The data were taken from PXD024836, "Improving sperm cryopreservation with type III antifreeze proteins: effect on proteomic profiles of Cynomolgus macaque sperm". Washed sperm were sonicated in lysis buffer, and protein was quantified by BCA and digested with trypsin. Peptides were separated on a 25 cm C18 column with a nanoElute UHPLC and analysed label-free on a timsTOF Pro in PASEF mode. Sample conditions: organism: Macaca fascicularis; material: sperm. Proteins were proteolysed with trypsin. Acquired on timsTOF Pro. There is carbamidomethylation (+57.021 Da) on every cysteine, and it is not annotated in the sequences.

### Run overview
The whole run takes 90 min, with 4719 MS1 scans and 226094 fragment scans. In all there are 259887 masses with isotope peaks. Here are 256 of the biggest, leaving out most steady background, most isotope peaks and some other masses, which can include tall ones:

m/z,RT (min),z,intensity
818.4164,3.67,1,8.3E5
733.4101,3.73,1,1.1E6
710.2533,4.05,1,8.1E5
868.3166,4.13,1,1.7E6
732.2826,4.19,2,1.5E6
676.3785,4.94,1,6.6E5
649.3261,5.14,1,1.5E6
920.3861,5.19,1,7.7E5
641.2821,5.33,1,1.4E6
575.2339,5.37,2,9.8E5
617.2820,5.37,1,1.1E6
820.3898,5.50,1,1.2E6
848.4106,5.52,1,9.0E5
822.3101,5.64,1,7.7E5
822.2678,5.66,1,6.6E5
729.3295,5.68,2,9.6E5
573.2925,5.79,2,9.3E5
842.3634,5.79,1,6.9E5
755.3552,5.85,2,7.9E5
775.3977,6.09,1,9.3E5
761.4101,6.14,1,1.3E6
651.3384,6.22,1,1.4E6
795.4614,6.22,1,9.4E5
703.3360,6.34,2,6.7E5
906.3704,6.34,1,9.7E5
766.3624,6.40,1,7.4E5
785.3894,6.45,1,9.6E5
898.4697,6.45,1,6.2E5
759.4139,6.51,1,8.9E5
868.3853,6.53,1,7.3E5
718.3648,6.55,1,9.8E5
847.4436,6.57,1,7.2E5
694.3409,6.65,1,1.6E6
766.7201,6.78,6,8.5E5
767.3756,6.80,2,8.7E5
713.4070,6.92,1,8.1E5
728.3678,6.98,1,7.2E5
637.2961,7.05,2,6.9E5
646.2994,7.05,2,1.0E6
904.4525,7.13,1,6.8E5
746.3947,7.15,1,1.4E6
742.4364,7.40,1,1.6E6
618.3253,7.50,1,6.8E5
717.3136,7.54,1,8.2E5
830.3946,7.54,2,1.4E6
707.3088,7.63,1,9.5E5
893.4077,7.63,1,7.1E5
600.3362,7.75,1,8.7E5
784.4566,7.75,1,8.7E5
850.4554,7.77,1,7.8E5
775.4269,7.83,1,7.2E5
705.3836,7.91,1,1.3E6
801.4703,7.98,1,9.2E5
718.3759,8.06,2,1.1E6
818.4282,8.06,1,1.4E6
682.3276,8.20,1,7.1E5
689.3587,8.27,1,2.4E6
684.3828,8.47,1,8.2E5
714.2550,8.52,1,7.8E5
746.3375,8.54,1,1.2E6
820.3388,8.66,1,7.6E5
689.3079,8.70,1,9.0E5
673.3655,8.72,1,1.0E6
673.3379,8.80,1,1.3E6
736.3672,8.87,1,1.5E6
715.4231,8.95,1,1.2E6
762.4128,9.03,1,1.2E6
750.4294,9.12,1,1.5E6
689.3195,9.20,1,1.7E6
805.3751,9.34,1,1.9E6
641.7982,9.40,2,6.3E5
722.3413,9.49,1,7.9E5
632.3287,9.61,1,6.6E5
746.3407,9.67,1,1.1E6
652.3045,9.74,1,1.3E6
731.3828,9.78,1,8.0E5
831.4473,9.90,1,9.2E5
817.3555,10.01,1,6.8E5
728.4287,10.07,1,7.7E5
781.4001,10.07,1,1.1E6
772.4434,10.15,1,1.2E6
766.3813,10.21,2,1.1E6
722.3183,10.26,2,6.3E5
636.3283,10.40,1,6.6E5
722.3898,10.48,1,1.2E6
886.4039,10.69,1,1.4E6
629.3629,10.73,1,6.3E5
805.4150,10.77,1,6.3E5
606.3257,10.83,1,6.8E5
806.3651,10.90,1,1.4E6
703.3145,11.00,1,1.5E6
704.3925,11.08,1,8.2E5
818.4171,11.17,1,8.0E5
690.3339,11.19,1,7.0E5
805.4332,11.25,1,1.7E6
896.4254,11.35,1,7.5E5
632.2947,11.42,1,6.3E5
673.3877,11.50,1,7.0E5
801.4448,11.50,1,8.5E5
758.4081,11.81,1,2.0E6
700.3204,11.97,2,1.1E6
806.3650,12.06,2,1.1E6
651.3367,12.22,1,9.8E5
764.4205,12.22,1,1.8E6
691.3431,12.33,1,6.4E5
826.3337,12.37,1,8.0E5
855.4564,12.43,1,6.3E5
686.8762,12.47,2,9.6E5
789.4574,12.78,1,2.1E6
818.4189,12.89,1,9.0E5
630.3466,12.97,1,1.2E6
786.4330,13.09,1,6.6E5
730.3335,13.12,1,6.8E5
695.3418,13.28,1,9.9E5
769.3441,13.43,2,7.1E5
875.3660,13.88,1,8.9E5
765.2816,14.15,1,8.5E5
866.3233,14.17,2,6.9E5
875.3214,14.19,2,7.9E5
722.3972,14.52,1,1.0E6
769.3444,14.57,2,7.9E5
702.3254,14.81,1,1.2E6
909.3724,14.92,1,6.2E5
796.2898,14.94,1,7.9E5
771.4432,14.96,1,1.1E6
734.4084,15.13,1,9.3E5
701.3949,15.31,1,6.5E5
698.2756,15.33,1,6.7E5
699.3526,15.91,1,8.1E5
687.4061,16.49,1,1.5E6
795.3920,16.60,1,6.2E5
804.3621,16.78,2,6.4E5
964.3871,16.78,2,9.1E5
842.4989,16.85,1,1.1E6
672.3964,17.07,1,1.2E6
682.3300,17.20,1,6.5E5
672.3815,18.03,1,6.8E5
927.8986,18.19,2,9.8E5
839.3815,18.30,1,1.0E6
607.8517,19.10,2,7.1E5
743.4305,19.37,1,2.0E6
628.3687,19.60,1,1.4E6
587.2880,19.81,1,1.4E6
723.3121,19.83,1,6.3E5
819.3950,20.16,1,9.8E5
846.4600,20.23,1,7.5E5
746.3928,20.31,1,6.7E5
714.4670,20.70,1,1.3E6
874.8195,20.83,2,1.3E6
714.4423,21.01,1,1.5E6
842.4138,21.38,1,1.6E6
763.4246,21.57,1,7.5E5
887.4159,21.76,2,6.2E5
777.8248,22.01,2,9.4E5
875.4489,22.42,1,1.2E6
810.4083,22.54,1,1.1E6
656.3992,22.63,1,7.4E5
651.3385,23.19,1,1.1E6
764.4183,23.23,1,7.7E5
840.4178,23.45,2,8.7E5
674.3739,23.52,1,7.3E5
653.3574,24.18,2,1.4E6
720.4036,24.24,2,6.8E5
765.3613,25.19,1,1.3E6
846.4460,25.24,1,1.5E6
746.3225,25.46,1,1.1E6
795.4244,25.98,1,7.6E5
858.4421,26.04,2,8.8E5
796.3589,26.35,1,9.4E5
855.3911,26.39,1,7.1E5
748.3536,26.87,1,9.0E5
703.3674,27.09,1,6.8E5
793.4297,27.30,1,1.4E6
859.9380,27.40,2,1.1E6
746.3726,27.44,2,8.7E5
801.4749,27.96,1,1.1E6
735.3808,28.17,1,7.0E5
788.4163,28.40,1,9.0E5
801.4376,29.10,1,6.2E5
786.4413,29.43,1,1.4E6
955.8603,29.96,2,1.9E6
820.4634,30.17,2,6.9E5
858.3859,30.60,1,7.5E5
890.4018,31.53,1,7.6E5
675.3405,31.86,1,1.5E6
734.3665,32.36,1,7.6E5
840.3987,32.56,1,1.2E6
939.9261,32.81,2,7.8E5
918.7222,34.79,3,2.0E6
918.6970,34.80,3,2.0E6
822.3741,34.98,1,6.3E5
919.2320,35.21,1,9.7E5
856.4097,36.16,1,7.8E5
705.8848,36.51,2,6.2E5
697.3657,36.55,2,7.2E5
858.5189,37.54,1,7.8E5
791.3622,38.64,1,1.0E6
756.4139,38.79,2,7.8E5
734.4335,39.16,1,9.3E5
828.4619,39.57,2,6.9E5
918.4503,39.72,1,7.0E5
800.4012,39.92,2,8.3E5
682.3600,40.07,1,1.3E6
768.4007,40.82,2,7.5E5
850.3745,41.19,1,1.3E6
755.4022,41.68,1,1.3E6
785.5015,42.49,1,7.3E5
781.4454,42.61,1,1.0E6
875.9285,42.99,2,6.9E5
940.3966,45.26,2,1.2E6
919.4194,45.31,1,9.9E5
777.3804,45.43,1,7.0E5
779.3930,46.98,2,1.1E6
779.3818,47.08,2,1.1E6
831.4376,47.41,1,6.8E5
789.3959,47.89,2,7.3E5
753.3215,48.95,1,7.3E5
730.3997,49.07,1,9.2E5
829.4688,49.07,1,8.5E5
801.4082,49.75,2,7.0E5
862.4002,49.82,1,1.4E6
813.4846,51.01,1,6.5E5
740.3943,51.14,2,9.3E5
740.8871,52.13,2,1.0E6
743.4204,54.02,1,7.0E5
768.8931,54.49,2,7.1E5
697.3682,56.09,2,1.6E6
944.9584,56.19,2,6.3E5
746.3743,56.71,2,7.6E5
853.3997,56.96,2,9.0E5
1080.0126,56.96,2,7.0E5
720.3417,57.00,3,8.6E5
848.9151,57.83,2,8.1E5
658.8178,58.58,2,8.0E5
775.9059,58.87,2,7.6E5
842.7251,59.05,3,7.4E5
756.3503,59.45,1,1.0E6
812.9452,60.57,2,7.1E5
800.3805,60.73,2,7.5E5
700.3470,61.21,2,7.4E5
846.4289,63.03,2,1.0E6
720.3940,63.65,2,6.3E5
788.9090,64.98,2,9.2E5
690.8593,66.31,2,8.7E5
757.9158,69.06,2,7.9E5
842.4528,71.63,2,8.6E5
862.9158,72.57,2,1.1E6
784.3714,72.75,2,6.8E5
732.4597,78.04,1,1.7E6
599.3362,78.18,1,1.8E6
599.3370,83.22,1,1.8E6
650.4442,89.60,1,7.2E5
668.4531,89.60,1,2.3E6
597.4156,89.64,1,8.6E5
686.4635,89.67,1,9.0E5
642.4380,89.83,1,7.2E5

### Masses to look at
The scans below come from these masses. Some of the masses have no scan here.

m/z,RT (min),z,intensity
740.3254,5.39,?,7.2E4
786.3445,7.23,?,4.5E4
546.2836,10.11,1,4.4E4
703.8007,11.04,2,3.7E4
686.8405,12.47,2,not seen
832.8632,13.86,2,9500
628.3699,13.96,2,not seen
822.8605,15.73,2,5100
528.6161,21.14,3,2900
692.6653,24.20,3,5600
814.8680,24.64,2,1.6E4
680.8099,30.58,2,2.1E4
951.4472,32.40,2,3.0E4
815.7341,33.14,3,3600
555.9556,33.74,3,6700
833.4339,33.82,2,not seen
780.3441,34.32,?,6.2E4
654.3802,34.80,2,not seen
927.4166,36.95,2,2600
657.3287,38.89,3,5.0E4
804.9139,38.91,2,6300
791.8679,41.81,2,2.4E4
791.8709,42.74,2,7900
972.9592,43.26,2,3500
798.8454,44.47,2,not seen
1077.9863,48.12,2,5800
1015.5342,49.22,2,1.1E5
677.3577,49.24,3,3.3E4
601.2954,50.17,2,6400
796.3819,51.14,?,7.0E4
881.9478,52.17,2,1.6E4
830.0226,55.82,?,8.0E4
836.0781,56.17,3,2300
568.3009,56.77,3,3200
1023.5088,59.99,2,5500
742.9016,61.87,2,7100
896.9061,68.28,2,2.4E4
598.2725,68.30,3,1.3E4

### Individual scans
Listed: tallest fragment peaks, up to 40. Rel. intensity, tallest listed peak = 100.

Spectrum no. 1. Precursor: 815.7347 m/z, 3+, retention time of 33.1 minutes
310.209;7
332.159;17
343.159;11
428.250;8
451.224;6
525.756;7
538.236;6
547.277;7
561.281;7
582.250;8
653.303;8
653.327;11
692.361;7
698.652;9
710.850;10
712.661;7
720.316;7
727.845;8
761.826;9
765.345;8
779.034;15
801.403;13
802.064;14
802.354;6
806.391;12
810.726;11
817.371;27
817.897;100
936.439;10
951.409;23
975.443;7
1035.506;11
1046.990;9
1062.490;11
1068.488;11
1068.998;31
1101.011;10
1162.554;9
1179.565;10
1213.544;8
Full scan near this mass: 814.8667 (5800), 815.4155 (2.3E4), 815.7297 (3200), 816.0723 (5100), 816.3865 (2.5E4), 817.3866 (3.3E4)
Fragment assignments: nothing assigned
Sequence: no peptide assigned

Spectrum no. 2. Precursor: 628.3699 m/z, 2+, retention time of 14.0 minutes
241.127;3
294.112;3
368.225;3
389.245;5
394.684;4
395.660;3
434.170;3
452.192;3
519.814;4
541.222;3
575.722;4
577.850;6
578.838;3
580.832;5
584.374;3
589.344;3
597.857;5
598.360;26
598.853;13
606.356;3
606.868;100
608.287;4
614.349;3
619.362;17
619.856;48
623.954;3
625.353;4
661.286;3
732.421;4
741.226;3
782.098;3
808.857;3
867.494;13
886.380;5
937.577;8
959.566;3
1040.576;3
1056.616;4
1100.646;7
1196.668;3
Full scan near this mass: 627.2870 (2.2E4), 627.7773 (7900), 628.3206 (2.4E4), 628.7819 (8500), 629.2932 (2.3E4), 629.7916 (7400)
Fragment assignments: nothing assigned
Sequence: unassigned

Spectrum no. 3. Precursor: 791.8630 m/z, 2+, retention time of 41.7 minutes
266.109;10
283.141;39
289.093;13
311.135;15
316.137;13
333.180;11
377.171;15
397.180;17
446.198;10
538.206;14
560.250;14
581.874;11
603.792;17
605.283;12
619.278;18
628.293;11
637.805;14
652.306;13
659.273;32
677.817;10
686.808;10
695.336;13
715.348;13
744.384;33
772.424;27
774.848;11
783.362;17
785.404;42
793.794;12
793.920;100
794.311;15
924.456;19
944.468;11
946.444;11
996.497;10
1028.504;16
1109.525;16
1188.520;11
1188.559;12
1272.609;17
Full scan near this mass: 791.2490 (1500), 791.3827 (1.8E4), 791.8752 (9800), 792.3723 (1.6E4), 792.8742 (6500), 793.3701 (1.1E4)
Fragment assignments: 924.456 y8 | 1109.525 y10 +NA | 1272.609 y11 +Y | 311.135 b2 +YF | 659.273 b5 +YNA | 1028.504 b9 | 1188.559 b10 +C | 377.171 y3-H2O | 628.293 y11-NH3++ | 283.141 a2 | 446.198 a3 | 783.362 parent-NH3++
Sequence: YFYNAKAGLCQTF (prob. 80%)

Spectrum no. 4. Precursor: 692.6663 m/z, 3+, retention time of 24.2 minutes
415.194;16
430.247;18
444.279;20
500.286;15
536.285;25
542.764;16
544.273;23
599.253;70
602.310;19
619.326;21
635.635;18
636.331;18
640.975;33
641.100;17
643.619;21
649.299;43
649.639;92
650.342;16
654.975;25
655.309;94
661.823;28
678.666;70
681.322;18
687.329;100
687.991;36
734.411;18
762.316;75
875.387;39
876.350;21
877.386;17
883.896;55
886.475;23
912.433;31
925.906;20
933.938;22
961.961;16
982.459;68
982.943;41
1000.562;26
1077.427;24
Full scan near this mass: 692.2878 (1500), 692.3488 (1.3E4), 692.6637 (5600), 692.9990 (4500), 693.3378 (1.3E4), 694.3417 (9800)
Fragment assignments: 599.253 y4 | 762.316 y5 +Y | 876.350 y6 +N | 1077.427 y8 +SN | 883.896 y14++ | 654.975 y16+++ +PV | 886.475 b8 | 500.286 b9++ +L | 875.387 y14-NH3++ | 536.285 int(NHK(carb)L)
Sequence: LPVGPNHK(carb)LSNNYYCTR (prob. 30%)

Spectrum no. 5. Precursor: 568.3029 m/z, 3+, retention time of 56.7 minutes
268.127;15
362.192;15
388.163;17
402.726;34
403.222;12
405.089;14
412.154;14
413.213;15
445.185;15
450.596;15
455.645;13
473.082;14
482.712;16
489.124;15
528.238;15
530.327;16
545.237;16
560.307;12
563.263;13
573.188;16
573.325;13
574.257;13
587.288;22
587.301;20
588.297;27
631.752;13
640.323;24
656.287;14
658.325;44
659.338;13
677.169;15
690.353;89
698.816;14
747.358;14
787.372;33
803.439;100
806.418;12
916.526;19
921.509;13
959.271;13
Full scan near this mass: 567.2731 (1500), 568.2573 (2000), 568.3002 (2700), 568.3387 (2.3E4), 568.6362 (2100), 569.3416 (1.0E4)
Fragment assignments: 530.327 y5 | 690.353 y6 +C | 803.439 y7 +L | 916.526 y8 +I | 587.301 b5 | 658.325 b6 +A | 787.372 b7 +E | 587.288 b10++ +ILC | 640.323 b6-H2O | 388.163 int(LCN) | 445.185 int(CNIG)
Sequence: SKEEIAEILCNIGVK (prob. 90%)

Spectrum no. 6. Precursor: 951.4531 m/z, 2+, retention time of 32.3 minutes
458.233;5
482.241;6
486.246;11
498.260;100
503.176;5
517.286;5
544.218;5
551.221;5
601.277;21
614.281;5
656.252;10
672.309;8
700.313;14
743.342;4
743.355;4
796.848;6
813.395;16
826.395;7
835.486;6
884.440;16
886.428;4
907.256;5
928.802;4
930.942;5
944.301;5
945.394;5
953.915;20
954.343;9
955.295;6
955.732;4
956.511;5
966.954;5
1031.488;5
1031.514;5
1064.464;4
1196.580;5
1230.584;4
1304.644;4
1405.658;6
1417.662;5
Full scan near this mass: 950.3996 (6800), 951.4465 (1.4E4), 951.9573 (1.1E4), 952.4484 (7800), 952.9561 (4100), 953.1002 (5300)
Fragment assignments: 498.260 y4 | 700.313 y6 +SD | 813.395 y7 +I | 884.440 y8 +A | 1031.514 y9 +F | 1230.584 y11 +AQ | 486.246 b4 | 601.277 b5 +D | 672.309 b6 +A | 743.355 b7 +A
Sequence: KEIDDAAQFAISDPEPR (prob. 99%)

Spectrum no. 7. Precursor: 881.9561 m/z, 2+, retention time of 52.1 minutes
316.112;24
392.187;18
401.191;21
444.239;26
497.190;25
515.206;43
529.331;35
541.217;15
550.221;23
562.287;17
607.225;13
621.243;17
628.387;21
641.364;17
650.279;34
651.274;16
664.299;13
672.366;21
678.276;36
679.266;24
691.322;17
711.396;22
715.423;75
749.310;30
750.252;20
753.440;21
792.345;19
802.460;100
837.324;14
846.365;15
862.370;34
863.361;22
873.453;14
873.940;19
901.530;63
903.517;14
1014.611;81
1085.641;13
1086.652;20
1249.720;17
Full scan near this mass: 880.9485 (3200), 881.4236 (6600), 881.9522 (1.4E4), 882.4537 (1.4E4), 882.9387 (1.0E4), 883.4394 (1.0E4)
Fragment assignments: 529.331 y5 | 715.423 y7 +SV | 802.460 y8 +S | 901.530 y9 +V | 1014.611 y10 +L | 1085.641 y11 +A | 515.206 b5 | 678.276 b6 +Y | 749.310 b7 +A | 497.190 b5-H2O | 873.453 parent-NH3++ | 316.112 int(AED)
Sequence: AQAEDYALVSSVATLPK (prob. 90%)

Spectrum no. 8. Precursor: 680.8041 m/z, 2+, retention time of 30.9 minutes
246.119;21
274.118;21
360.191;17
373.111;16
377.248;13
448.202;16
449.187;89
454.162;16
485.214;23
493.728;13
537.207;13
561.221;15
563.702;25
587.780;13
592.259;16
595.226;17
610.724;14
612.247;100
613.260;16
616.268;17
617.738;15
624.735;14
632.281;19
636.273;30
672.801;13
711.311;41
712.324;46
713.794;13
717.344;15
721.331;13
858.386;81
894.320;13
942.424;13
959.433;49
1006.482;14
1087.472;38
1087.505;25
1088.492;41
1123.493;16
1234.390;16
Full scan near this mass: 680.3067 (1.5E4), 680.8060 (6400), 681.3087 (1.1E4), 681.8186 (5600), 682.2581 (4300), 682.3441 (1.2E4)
Fragment assignments: 449.187 y4 | 612.247 y5 +Y | 711.311 y6 +V | 858.386 y7 +F | 959.433 y8 +T | 1087.505 y9 +Q | 274.118 b2 +LC | 595.226 y5-NH3 | 485.214 b4-H2O | 632.281 b5-H2O | 246.119 a2 | 537.207 int(CQTF)
Sequence: LCQTFVYGGCR (prob. 99%)

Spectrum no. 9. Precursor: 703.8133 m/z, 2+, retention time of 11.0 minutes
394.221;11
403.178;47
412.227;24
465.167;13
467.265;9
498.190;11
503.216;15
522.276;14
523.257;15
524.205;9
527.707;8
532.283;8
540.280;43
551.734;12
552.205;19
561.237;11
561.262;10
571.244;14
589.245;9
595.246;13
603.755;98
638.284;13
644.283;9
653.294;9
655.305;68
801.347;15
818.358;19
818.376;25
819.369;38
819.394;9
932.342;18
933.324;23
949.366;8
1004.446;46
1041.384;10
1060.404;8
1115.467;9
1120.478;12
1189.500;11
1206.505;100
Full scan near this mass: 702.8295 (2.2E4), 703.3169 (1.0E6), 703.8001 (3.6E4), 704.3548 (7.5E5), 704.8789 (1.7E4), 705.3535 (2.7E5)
Fragment assignments: 412.227 y3 +HQK | 540.280 y4 +Q | 655.305 y5 +D | 818.376 y6 +Y | 1004.446 y7 +W | 1206.505 y9 +SD | 603.755 y9++ | 653.294 y10++ +V | 403.178 b4 | 589.245 b5 +W | 522.276 y4-H2O | 523.257 y4-NH3 | 638.284 y5-NH3 | 801.347 y6-NH3 | 551.734 y8-NH3++ | 1189.500 y9-NH3 | 595.246 y9-NH3++ | 644.283 y10-H2O++ | 571.244 b5-H2O | 561.262 a5 | 552.205 int(SDWY)
Sequence: TVSDWYDQHQK (prob. 99%)

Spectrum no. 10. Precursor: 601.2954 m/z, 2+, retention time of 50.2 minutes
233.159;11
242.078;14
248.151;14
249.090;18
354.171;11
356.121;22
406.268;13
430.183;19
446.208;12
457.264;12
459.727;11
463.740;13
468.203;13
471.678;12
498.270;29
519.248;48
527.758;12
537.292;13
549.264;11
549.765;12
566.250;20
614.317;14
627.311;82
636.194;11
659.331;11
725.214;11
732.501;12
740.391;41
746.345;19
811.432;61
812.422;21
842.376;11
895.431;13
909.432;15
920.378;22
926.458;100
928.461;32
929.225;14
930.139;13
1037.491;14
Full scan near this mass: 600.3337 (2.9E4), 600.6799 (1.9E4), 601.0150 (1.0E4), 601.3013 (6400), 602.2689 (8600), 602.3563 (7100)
Fragment assignments: 498.270 y4 | 627.311 y5 +E | 740.391 y6 +I | 811.432 y7 +A | 926.458 y8 +D | 527.758 y9++ +Q | 909.432 y8-NH3 | 1037.491 y9-NH3 | 519.248 y9-NH3++
Sequence: FQDAIEHVSR (prob. 99%)

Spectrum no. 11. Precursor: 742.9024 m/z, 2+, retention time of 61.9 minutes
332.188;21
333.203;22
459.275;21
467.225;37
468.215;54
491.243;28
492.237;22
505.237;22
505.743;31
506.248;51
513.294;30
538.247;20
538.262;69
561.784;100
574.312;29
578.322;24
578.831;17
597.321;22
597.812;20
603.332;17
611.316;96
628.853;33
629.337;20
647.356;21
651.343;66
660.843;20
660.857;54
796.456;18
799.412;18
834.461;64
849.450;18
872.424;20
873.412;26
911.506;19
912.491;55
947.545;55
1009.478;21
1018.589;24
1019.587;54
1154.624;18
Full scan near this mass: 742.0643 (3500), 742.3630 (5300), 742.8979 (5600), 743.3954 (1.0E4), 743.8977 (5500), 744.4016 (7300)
Fragment assignments: 332.188 y3 +NAK | 574.312 y5 +LE | 834.461 y7 +FI | 947.545 y8 +I | 1018.589 y9 +A | 578.322 y10++ +H | 628.853 y11++ +T | 467.225 b4 | 538.262 b5 +A | 651.343 b6 +I | 911.506 b8 +FI | 660.857 b12-H2O++
Sequence: DLTHAIFILENAK (prob. 99%)

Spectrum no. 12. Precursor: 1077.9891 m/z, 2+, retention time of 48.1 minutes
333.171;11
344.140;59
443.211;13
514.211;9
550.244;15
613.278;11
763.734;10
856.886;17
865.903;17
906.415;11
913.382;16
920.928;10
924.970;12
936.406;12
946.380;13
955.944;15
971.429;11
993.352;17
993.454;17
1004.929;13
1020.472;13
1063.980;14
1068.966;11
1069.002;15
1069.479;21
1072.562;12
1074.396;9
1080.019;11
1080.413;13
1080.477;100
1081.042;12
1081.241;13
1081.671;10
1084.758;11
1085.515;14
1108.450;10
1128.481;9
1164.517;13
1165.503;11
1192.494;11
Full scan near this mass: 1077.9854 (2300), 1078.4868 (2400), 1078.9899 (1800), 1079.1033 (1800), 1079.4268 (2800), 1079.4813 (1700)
Fragment assignments: 333.171 y3 +DAK | 856.886 y16++ | 906.415 y17++ +V | 955.944 y18++ +V | 1020.472 y19++ +E | 344.140 b3 +DEV | 443.211 b4 +V | 1164.517 b11 | 1004.929 b19++ | 613.278 b6-H2O | 1069.002 parent-H2O++ | 1069.479 parent-NH3++
Sequence: DEVVSTDFVGDSHSSIFDAK (prob. 80%)

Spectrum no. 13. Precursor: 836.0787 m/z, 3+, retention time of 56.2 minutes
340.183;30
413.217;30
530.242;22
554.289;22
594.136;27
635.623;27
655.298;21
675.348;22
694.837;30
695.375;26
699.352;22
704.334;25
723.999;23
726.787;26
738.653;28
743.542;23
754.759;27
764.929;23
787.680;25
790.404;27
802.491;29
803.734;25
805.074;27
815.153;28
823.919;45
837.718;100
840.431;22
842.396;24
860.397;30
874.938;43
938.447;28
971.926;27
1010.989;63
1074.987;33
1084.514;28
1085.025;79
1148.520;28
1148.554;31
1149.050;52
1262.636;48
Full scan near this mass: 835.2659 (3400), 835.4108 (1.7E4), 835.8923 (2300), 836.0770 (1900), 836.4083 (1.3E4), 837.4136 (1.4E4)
Fragment assignments: 695.375 y6 | 1262.636 y11 | 823.919 y14++ +PWT | 1148.554 y20++ | 340.183 b3 +PLE | 860.397 b8 | 413.217 y7-NH3++ | 842.396 b8-H2O | 1149.050 y20++ M+1
Sequence: PLEFGSQTPWTTGYVFHGKPEK (prob. 60%)

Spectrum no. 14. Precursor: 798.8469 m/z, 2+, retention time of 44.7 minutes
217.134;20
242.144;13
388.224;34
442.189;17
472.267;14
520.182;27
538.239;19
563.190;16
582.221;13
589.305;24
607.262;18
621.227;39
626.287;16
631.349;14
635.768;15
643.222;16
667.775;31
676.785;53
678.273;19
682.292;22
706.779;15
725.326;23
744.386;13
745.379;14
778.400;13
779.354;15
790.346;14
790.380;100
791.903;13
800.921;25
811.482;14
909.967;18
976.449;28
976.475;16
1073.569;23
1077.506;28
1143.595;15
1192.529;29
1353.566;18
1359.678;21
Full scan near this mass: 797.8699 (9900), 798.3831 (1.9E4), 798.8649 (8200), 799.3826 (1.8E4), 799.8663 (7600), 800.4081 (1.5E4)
Fragment assignments: 388.224 y4 | 790.380 y7 +CIE | 976.475 y8 +W | 1077.506 y9 +T | 1192.529 y10 +D | 676.785 y11++ +C | 520.182 b4 | 621.227 b5 +T | 667.775 y11-H2O++ | 217.134 a2 | 790.346 parent-NH3++ | 563.190 int(CDTW)
Sequence: MLCDTWCIEAAAR (prob. 99%)

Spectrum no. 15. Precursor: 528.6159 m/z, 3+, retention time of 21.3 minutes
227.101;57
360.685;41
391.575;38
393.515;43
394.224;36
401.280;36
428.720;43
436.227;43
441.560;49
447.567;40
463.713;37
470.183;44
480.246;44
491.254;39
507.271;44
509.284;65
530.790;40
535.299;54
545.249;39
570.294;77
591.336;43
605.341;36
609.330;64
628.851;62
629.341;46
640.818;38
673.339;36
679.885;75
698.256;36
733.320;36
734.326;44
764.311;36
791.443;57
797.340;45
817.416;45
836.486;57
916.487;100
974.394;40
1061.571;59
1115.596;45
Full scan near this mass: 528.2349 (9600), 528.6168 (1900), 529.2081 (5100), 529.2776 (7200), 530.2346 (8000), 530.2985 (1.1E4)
Fragment assignments: 836.486 y7 | 530.790 y9++ +SH | 628.851 y11++ +PV | 227.101 b2 +PE
Sequence: PETPVSHLRPEPPK (prob. 65%)

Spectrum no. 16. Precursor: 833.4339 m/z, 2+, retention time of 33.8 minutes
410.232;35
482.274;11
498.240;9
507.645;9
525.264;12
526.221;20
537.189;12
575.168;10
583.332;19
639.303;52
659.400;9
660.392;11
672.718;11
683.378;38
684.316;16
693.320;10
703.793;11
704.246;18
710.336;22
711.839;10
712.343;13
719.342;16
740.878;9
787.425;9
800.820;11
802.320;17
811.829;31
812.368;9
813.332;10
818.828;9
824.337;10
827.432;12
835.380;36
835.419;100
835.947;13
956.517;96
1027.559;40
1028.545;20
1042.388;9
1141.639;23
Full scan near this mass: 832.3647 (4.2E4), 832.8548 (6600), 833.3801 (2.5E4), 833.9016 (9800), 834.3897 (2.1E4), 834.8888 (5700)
Fragment assignments: 482.274 y4 | 583.332 y5 +T | 956.517 y8 +PYL | 1027.559 y9 +A | 683.378 y12++ +PQI | 740.878 y13++ +D | 526.221 b5 | 639.303 b6 +I | 710.336 b7 +A | 693.320 b7-NH3
Sequence: ANDPQIAPYLTHGIR (prob. 90%)

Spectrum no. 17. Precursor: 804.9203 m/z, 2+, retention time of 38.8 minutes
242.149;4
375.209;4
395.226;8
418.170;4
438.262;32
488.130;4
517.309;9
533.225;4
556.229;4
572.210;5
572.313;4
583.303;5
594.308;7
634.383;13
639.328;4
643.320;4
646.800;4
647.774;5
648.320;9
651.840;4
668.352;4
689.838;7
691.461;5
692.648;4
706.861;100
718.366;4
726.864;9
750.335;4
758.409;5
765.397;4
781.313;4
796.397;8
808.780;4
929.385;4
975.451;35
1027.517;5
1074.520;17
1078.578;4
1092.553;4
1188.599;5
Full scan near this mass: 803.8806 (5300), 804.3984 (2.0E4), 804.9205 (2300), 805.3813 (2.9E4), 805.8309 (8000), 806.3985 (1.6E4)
Fragment assignments: 648.320 y5 | 975.451 y8 +PET | 1074.520 y9 +V | 594.308 y10++ +L | 706.861 y12++ +PQ | 634.383 b6 | 517.309 b5-H2O | 796.397 parent-NH3++ | 242.149 int(QL) | 572.210 int(PETED)
Sequence: PVPQLVPETEDEKK (prob. 90%)

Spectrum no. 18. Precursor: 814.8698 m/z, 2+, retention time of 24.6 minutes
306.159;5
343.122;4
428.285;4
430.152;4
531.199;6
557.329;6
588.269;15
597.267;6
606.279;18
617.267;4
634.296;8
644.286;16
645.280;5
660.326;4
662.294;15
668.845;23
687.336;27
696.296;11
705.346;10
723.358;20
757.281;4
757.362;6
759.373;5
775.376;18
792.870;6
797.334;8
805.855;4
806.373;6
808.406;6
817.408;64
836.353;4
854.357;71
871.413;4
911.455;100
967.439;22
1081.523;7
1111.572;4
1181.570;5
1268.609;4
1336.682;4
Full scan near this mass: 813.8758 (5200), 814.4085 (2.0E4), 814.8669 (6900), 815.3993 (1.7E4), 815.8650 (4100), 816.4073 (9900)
Fragment assignments: 306.159 y2 +MR | 696.296 y6 | 797.334 y7 +T | 854.357 y8 +G | 967.439 y9 +L | 1181.570 y11 +TL | 1268.609 y12 +S | 662.294 b7 | 775.376 b8 +L | 836.353 y8-H2O | 343.122 b4-H2O | 430.152 b5-H2O | 531.199 b6-H2O | 644.286 b7-H2O | 757.362 b8-H2O | 634.296 a7 | 805.855 parent-H2O++
Sequence: SGESSTLLGTTSSDMR (prob. 90%)

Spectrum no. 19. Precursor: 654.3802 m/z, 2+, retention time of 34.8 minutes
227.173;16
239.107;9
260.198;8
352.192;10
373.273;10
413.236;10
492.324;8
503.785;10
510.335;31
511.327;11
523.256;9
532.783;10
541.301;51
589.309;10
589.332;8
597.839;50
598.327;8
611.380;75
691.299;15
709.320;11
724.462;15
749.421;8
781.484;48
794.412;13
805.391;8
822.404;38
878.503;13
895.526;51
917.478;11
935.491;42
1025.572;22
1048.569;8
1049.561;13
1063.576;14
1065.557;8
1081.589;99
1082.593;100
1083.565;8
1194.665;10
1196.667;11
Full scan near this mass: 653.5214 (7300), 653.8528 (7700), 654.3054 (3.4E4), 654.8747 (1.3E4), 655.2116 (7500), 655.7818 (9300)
Fragment assignments: 260.198 y2 +IK | 373.273 y3 +L | 510.335 y4 +H | 611.380 y5 +T | 724.462 y6 +I | 781.484 y7 +G | 895.526 y8 +N | 1081.589 y10 +GE | 541.301 y10++ | 1194.665 y11 +L | 597.839 y11++ | 227.173 b2 +IL | 413.236 b4 +GE | 935.491 b9 | 1048.569 b10 +L | 492.324 y4-H2O | 878.503 y8-NH3 | 503.785 y9-H2O++ | 1063.576 y10-H2O | 532.783 y10-NH3++ | 589.332 y11-NH3++ | 917.478 b9-H2O | 352.192 int(ITH) | 1082.593 y10 M+1
Sequence: ILGENGITHLIK (prob. 99%)

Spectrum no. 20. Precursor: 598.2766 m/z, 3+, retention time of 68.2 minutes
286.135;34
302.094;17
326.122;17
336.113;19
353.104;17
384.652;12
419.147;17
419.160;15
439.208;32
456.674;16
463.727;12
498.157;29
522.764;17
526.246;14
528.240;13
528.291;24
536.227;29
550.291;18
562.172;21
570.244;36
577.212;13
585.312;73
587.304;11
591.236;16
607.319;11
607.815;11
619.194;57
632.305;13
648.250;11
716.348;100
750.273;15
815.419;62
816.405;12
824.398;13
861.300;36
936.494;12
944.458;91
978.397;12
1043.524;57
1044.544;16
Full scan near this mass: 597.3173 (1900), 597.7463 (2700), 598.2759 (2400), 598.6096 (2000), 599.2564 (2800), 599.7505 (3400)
Fragment assignments: 528.291 y4 | 585.312 y5 +G | 716.348 y6 +M | 815.419 y7 +V | 944.458 y8 +E | 1043.524 y9 +V | 607.319 y11++ +GL | 302.094 b3 +EGD | 978.397 b9 | 463.727 y8-H2O++ | 562.172 b5-H2O | 619.194 b6-H2O | 286.135 int(DGL) | 326.122 int(MGH) | 336.113 int(GDY) | 439.208 int(MGHL)
Sequence: EGDYDGLVEVMGHLMK (prob. 99%)

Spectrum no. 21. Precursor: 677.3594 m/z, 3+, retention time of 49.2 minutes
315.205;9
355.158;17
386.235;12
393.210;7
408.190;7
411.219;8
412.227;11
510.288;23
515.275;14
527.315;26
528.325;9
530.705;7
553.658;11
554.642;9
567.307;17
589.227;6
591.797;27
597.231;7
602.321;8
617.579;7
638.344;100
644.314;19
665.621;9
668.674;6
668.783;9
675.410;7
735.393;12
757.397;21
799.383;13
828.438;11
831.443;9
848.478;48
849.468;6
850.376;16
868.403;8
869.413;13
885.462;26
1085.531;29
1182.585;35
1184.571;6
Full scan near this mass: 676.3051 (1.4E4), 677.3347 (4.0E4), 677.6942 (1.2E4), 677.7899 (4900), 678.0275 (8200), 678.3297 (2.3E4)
Fragment assignments: 386.235 y4 | 515.275 y5 +E | 644.314 y6 +E | 757.397 y7 +L | 828.438 y8 +A | 885.462 y9 +G | 1085.531 y11 +AE | 1182.585 y12 +P | 591.797 y12++ | 411.219 b4 | 510.288 b5 +V | 638.344 b6 +Q | 735.393 b7 +P | 848.478 b8 +L | 393.210 b4-H2O | 831.443 b8-NH3 | 355.158 int(PAEG) | 567.307 int(PIEVQ)
Sequence: APIEVQPLPAEGALEEAPAK (prob. 99%)

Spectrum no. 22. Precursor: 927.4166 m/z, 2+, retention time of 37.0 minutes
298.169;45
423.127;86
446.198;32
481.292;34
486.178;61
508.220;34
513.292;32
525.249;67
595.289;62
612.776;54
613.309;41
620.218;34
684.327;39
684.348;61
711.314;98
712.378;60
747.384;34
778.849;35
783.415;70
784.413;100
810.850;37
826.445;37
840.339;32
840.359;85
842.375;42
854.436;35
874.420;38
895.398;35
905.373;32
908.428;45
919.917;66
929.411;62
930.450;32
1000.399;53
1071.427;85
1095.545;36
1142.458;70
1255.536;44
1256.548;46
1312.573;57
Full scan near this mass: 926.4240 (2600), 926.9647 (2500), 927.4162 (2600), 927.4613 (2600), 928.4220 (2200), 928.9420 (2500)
Fragment assignments: 711.314 y6 | 840.359 y7 +E | 1000.399 y8 +C | 1071.427 y9 +A | 1142.458 y10 +A | 1255.536 y11 +L | 1312.573 y12 +G | 842.375 y15++ +ELE | 712.378 b7 | 783.415 b8 +A | 854.436 b9 +A | 1256.548 y11 M+1
Sequence: AVELEGLAACEGEYSQK (prob. 90%)

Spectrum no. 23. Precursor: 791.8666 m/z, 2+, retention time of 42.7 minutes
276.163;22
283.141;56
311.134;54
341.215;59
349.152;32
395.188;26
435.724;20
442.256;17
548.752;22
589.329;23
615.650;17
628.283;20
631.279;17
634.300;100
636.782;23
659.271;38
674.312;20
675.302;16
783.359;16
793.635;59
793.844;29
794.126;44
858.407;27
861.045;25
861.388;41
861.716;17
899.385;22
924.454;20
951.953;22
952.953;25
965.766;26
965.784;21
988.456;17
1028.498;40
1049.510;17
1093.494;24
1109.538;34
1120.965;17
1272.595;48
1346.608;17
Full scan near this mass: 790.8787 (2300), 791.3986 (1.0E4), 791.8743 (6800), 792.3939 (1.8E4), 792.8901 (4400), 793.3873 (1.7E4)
Fragment assignments: 395.188 y3 +QTF | 924.454 y8 | 1109.538 y10 +NA | 1272.595 y11 +Y | 311.134 b2 +YF | 659.271 b5 +YNA | 858.407 b7 +KA | 628.283 y11-NH3++ | 283.141 a2 | 631.279 a5 | 783.359 parent-NH3++
Sequence: YFYNAKAGLCQTF (prob. 80%)

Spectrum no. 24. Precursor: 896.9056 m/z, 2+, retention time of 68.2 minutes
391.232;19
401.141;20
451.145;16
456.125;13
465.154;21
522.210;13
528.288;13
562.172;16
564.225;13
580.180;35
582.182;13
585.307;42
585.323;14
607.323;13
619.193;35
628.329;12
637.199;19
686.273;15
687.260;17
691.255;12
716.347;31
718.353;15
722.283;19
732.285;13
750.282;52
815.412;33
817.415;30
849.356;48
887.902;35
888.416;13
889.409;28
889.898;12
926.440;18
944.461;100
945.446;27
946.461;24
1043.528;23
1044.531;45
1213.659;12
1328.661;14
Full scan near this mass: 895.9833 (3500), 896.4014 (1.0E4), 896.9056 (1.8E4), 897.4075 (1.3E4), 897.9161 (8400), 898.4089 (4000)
Same neutral mass as scan 20, at another charge and at about the same time. Recurring here: scan 20's y4, y5, y6, y7, y8, y9 and y11++.
Fragment assignments: 391.232 y3 +LMK | 528.288 y4 +H | 585.307 y5 +G | 716.347 y6 +M | 815.412 y7 +V | 944.461 y8 +E | 1043.528 y9 +V | 607.323 y11++ +GL | 1328.661 y12 +D | 465.154 b4 | 580.180 b5 +D | 637.199 b6 +G | 750.282 b7 +L | 849.356 b8 +V | 926.440 y8-H2O | 562.172 b5-H2O | 619.193 b6-H2O | 732.285 b7-H2O | 887.902 parent-H2O++
Sequence: EGDYDGLVEVMGHLMK (prob. 99%)

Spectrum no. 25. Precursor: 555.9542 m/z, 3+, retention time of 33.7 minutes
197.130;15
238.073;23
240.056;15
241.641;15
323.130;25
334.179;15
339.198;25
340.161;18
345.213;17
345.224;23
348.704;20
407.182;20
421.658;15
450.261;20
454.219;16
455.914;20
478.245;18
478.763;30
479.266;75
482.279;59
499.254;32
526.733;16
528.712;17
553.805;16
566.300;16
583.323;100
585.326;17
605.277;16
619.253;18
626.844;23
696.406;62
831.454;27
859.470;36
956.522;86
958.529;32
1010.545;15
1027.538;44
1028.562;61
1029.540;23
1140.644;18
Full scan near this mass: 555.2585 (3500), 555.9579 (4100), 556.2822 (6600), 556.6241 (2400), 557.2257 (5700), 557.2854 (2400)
The same neutral mass as scan 16, in a different charge state and at about the same time. The peaks in common include that scan's y4, y5, y8 and y9.
Fragment assignments: 345.224 y3 +GIR | 482.279 y4 +H | 241.641 y4++ | 583.323 y5 +T | 696.406 y6 +L | 348.704 y6++ | 859.470 y7 +Y | 956.522 y8 +P | 478.763 y8++ | 1027.538 y9 +A | 1140.644 y10 +I | 566.300 y5-NH3 | 1010.545 y9-NH3 | 339.198 int(PQI)
Sequence: ANDPQIAPYLTHGIR (prob. 99%)

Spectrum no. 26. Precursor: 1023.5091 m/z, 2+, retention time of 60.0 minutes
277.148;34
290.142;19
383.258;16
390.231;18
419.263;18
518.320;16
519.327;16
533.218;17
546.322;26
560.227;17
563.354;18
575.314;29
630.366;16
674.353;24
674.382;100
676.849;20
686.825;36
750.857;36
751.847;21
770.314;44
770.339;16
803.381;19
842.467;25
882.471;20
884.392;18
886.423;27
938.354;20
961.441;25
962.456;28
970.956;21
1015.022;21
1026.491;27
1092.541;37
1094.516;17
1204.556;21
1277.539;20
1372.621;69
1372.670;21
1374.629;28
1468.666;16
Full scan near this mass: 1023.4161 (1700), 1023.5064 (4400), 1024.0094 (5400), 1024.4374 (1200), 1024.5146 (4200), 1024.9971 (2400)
Fragment assignments: 290.142 y2 +DR | 674.353 y6 | 803.381 y7 +E | 961.441 y9 +SA | 1204.556 y11 +WG | 1372.621 y13 +PA | 686.825 y13++ | 750.857 y14++ +Q | 277.148 b2 +YL | 390.231 b3 +L | 546.322 b5 +GV | 674.382 b6 +Q | 842.467 b8 +PA | 1372.670 b13 | 1015.022 parent-NH3++
Sequence: YLLGVQPAWGSAEAVDVDR (prob. 90%)

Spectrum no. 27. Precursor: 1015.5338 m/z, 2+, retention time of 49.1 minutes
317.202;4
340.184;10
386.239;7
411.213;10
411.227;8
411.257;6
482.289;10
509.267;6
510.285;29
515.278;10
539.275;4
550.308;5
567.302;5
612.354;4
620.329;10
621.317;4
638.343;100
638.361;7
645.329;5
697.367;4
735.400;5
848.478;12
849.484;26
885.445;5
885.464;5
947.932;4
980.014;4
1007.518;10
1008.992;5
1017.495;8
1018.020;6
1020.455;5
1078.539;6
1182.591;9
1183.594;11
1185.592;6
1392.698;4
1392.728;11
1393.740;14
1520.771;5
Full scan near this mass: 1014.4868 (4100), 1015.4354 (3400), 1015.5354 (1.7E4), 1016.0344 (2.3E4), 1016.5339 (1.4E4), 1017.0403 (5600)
The same neutral mass as scan 21, in a different charge state and at about the same time. Shared peaks include scan 21's b5, b6, b7, b8, y4, y5, y9 and y12.
Fragment assignments: 386.239 y4 | 515.278 y5 +E | 885.464 y9 | 1182.591 y12 +PAE | 1392.728 y14 +PL | 1520.771 y15 +Q | 980.014 y19++ | 411.227 b4 | 510.285 b5 +V | 638.343 b6 +Q | 735.400 b7 +P | 848.478 b8 +L | 620.329 b6-H2O | 621.317 b6-NH3 | 1185.592 b12-NH3 | 340.184 int(PIE) | 539.275 int(PAEGAL) | 1183.594 y12 M+1 | 1393.740 y14 M+1
Sequence: APIEVQPLPAEGALEEAPAK (prob. 90%)

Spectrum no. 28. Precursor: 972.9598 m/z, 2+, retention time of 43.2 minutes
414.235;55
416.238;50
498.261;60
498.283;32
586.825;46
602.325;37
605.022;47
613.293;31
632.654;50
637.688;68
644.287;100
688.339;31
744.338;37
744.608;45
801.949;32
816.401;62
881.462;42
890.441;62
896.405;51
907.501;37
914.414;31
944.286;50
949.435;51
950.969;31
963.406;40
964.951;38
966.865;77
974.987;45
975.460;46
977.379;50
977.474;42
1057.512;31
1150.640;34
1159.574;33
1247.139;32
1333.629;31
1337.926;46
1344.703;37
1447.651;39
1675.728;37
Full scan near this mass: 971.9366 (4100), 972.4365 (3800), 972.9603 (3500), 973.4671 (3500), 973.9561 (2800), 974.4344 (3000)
Fragment assignments: 498.261 y4 | 613.293 y5 +D | 1159.574 y10 | 414.235 b3 +K(carb)EI | 644.287 b5 +DD | 914.414 b8 +AAQ | 1447.651 b13 | 896.405 b8-H2O
Sequence: K(carb)EIDDAAQFAISDPEPR (prob. 35%)

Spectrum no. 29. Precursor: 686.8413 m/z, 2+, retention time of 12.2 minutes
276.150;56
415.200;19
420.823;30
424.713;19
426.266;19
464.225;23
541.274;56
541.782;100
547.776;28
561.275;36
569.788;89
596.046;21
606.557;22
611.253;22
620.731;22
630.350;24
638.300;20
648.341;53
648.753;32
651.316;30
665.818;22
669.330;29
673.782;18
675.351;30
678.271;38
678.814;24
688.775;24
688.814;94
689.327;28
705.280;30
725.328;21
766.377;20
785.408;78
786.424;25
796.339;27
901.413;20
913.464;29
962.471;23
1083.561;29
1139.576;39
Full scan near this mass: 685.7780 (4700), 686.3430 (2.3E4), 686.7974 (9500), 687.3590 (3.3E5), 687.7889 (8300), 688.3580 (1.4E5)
Fragment assignments: 276.150 y2 +EK | 464.225 y4 +ST | 648.341 y6 +AI | 785.408 y7 +H | 913.464 y8 +Q | 541.274 y10++ +PA | 569.788 y11++ +G | 651.316 y12++ +Y | 725.328 b7 | 630.350 y6-H2O | 561.275 y11-NH3++
Sequence: AYGPAQHAISTEK (prob. 90%)

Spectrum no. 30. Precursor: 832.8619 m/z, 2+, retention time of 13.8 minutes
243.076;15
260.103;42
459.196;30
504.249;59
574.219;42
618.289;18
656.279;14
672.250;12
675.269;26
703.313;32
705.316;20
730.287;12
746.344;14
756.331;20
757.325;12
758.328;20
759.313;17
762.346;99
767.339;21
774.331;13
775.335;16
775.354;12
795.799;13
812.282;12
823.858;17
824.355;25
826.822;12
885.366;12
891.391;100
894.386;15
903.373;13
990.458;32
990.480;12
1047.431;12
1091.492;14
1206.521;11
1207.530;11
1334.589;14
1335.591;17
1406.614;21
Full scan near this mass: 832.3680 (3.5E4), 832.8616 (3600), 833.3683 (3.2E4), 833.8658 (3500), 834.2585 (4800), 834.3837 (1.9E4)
Fragment assignments: 504.249 y4 | 618.289 y5 +N | 705.316 y6 +S | 762.346 y7 +G | 891.391 y8 +E | 990.458 y9 +V | 1091.492 y10 +T | 1206.521 y11 +D | 1334.589 y12 +Q | 703.313 y13++ +A | 767.339 y14++ +Q | 260.103 b2 +MQ | 459.196 b4 +AQ | 574.219 b5 +D | 675.269 b6 +T | 774.331 b7 +V | 903.373 b8 +E | 1047.431 b10 +GS | 758.328 y14-H2O++ | 243.076 b2-NH3 | 756.331 b7-H2O | 885.366 b8-H2O | 746.344 a7 | 823.858 parent-H2O++ | 824.355 parent-NH3++ | 1207.530 y11 M+1 | 1335.591 y12 M+1
Sequence: MQAQDTVEGSNPTMR (prob. 99%)

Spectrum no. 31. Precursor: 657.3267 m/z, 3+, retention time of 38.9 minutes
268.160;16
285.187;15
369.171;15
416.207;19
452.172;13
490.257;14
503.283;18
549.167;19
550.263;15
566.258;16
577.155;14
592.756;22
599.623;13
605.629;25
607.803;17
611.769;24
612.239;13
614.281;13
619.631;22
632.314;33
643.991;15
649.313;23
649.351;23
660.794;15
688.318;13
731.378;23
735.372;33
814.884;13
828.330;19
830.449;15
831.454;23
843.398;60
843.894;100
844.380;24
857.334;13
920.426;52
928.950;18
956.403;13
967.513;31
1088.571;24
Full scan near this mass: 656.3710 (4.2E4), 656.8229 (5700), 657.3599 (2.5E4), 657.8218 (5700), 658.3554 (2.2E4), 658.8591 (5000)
Fragment assignments: 503.283 y4 | 632.314 y5 +E | 731.378 y6 +V | 830.449 y7 +V | 967.513 y8 +H | 814.884 y13++ | 843.398 y14++ +G | 928.950 y15++ +K(carb) | 619.631 y15+++ | 285.187 b2 +IK(carb) | 688.318 b5 +GCW | 920.426 y15-NH3++ | 268.160 b2-NH3 | 843.894 y14++ M+1
Sequence: IK(carb)GCWDSIHVVEVQEK (prob. 85%)

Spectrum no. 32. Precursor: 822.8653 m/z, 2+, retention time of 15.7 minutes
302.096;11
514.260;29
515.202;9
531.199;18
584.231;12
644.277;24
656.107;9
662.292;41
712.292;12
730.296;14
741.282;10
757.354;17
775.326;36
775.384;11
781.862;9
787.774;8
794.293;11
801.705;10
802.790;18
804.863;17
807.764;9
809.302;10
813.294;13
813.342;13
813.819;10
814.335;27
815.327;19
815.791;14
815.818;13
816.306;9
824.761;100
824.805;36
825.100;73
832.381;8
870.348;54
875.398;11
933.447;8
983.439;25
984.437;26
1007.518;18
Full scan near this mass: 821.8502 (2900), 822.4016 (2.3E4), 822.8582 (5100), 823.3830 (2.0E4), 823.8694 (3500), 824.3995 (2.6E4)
Relative to scan 18, the neutral mass is about 15.99 Da heavier. Recurring here: that scan's b7 and b8. Shifted by that mass: scan 18's y6 to 712.292, y7 to 813.342, y8 to 870.348, y9 to 983.439.
Fragment assignments: 712.292 y6 | 813.342 y7 +T | 870.348 y8 +G | 983.439 y9 +L | 662.292 b7 | 775.384 b8 +L | 933.447 b10 +GT | 531.199 b6-H2O | 644.277 b7-H2O | 757.354 b8-H2O | 984.437 y9 M+1
Sequence: SGESSTLLGTTSSDM(ox)R (prob. 90%)

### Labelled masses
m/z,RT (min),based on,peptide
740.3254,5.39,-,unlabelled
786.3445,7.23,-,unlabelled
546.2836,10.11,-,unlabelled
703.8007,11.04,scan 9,TVSDWYDQHQK
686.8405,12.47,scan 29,AYGPAQHAISTEK
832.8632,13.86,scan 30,MQAQDTVEGSNPTMR
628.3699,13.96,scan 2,unlabelled
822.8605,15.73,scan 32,SGESSTLLGTTSSDM(ox)R
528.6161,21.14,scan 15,PETPVSHLRPEPPK (uncertain)
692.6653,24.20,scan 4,LPVGPNHK(carb)LSNNYYCTR (only a guess)
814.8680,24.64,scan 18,SGESSTLLGTTSSDMR
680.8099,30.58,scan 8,LCQTFVYGGCR
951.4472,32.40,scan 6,KEIDDAAQFAISDPEPR
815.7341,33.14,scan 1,unlabelled
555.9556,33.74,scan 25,ANDPQIAPYLTHGIR
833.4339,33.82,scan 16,ANDPQIAPYLTHGIR
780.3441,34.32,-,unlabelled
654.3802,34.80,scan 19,ILGENGITHLIK
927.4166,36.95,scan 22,AVELEGLAACEGEYSQK
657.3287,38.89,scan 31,IK(carb)GCWDSIHVVEVQEK
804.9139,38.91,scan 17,PVPQLVPETEDEKK
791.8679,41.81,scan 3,YFYNAKAGLCQTF (uncertain)
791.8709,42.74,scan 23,YFYNAKAGLCQTF (uncertain)
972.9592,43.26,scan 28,K(carb)EIDDAAQFAISDPEPR (only a guess)
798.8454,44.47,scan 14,MLCDTWCIEAAAR
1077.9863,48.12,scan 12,DEVVSTDFVGDSHSSIFDAK (uncertain)
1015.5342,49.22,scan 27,APIEVQPLPAEGALEEAPAK
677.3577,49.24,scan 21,APIEVQPLPAEGALEEAPAK
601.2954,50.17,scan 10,FQDAIEHVSR
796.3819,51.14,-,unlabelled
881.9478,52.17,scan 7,AQAEDYALVSSVATLPK
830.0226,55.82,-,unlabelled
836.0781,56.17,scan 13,PLEFGSQTPWTTGYVFHGKPEK (uncertain)
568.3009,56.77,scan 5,SKEEIAEILCNIGVK
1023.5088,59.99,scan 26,YLLGVQPAWGSAEAVDVDR
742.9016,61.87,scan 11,DLTHAIFILENAK
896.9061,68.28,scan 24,EGDYDGLVEVMGHLMK
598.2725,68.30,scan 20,EGDYDGLVEVMGHLMK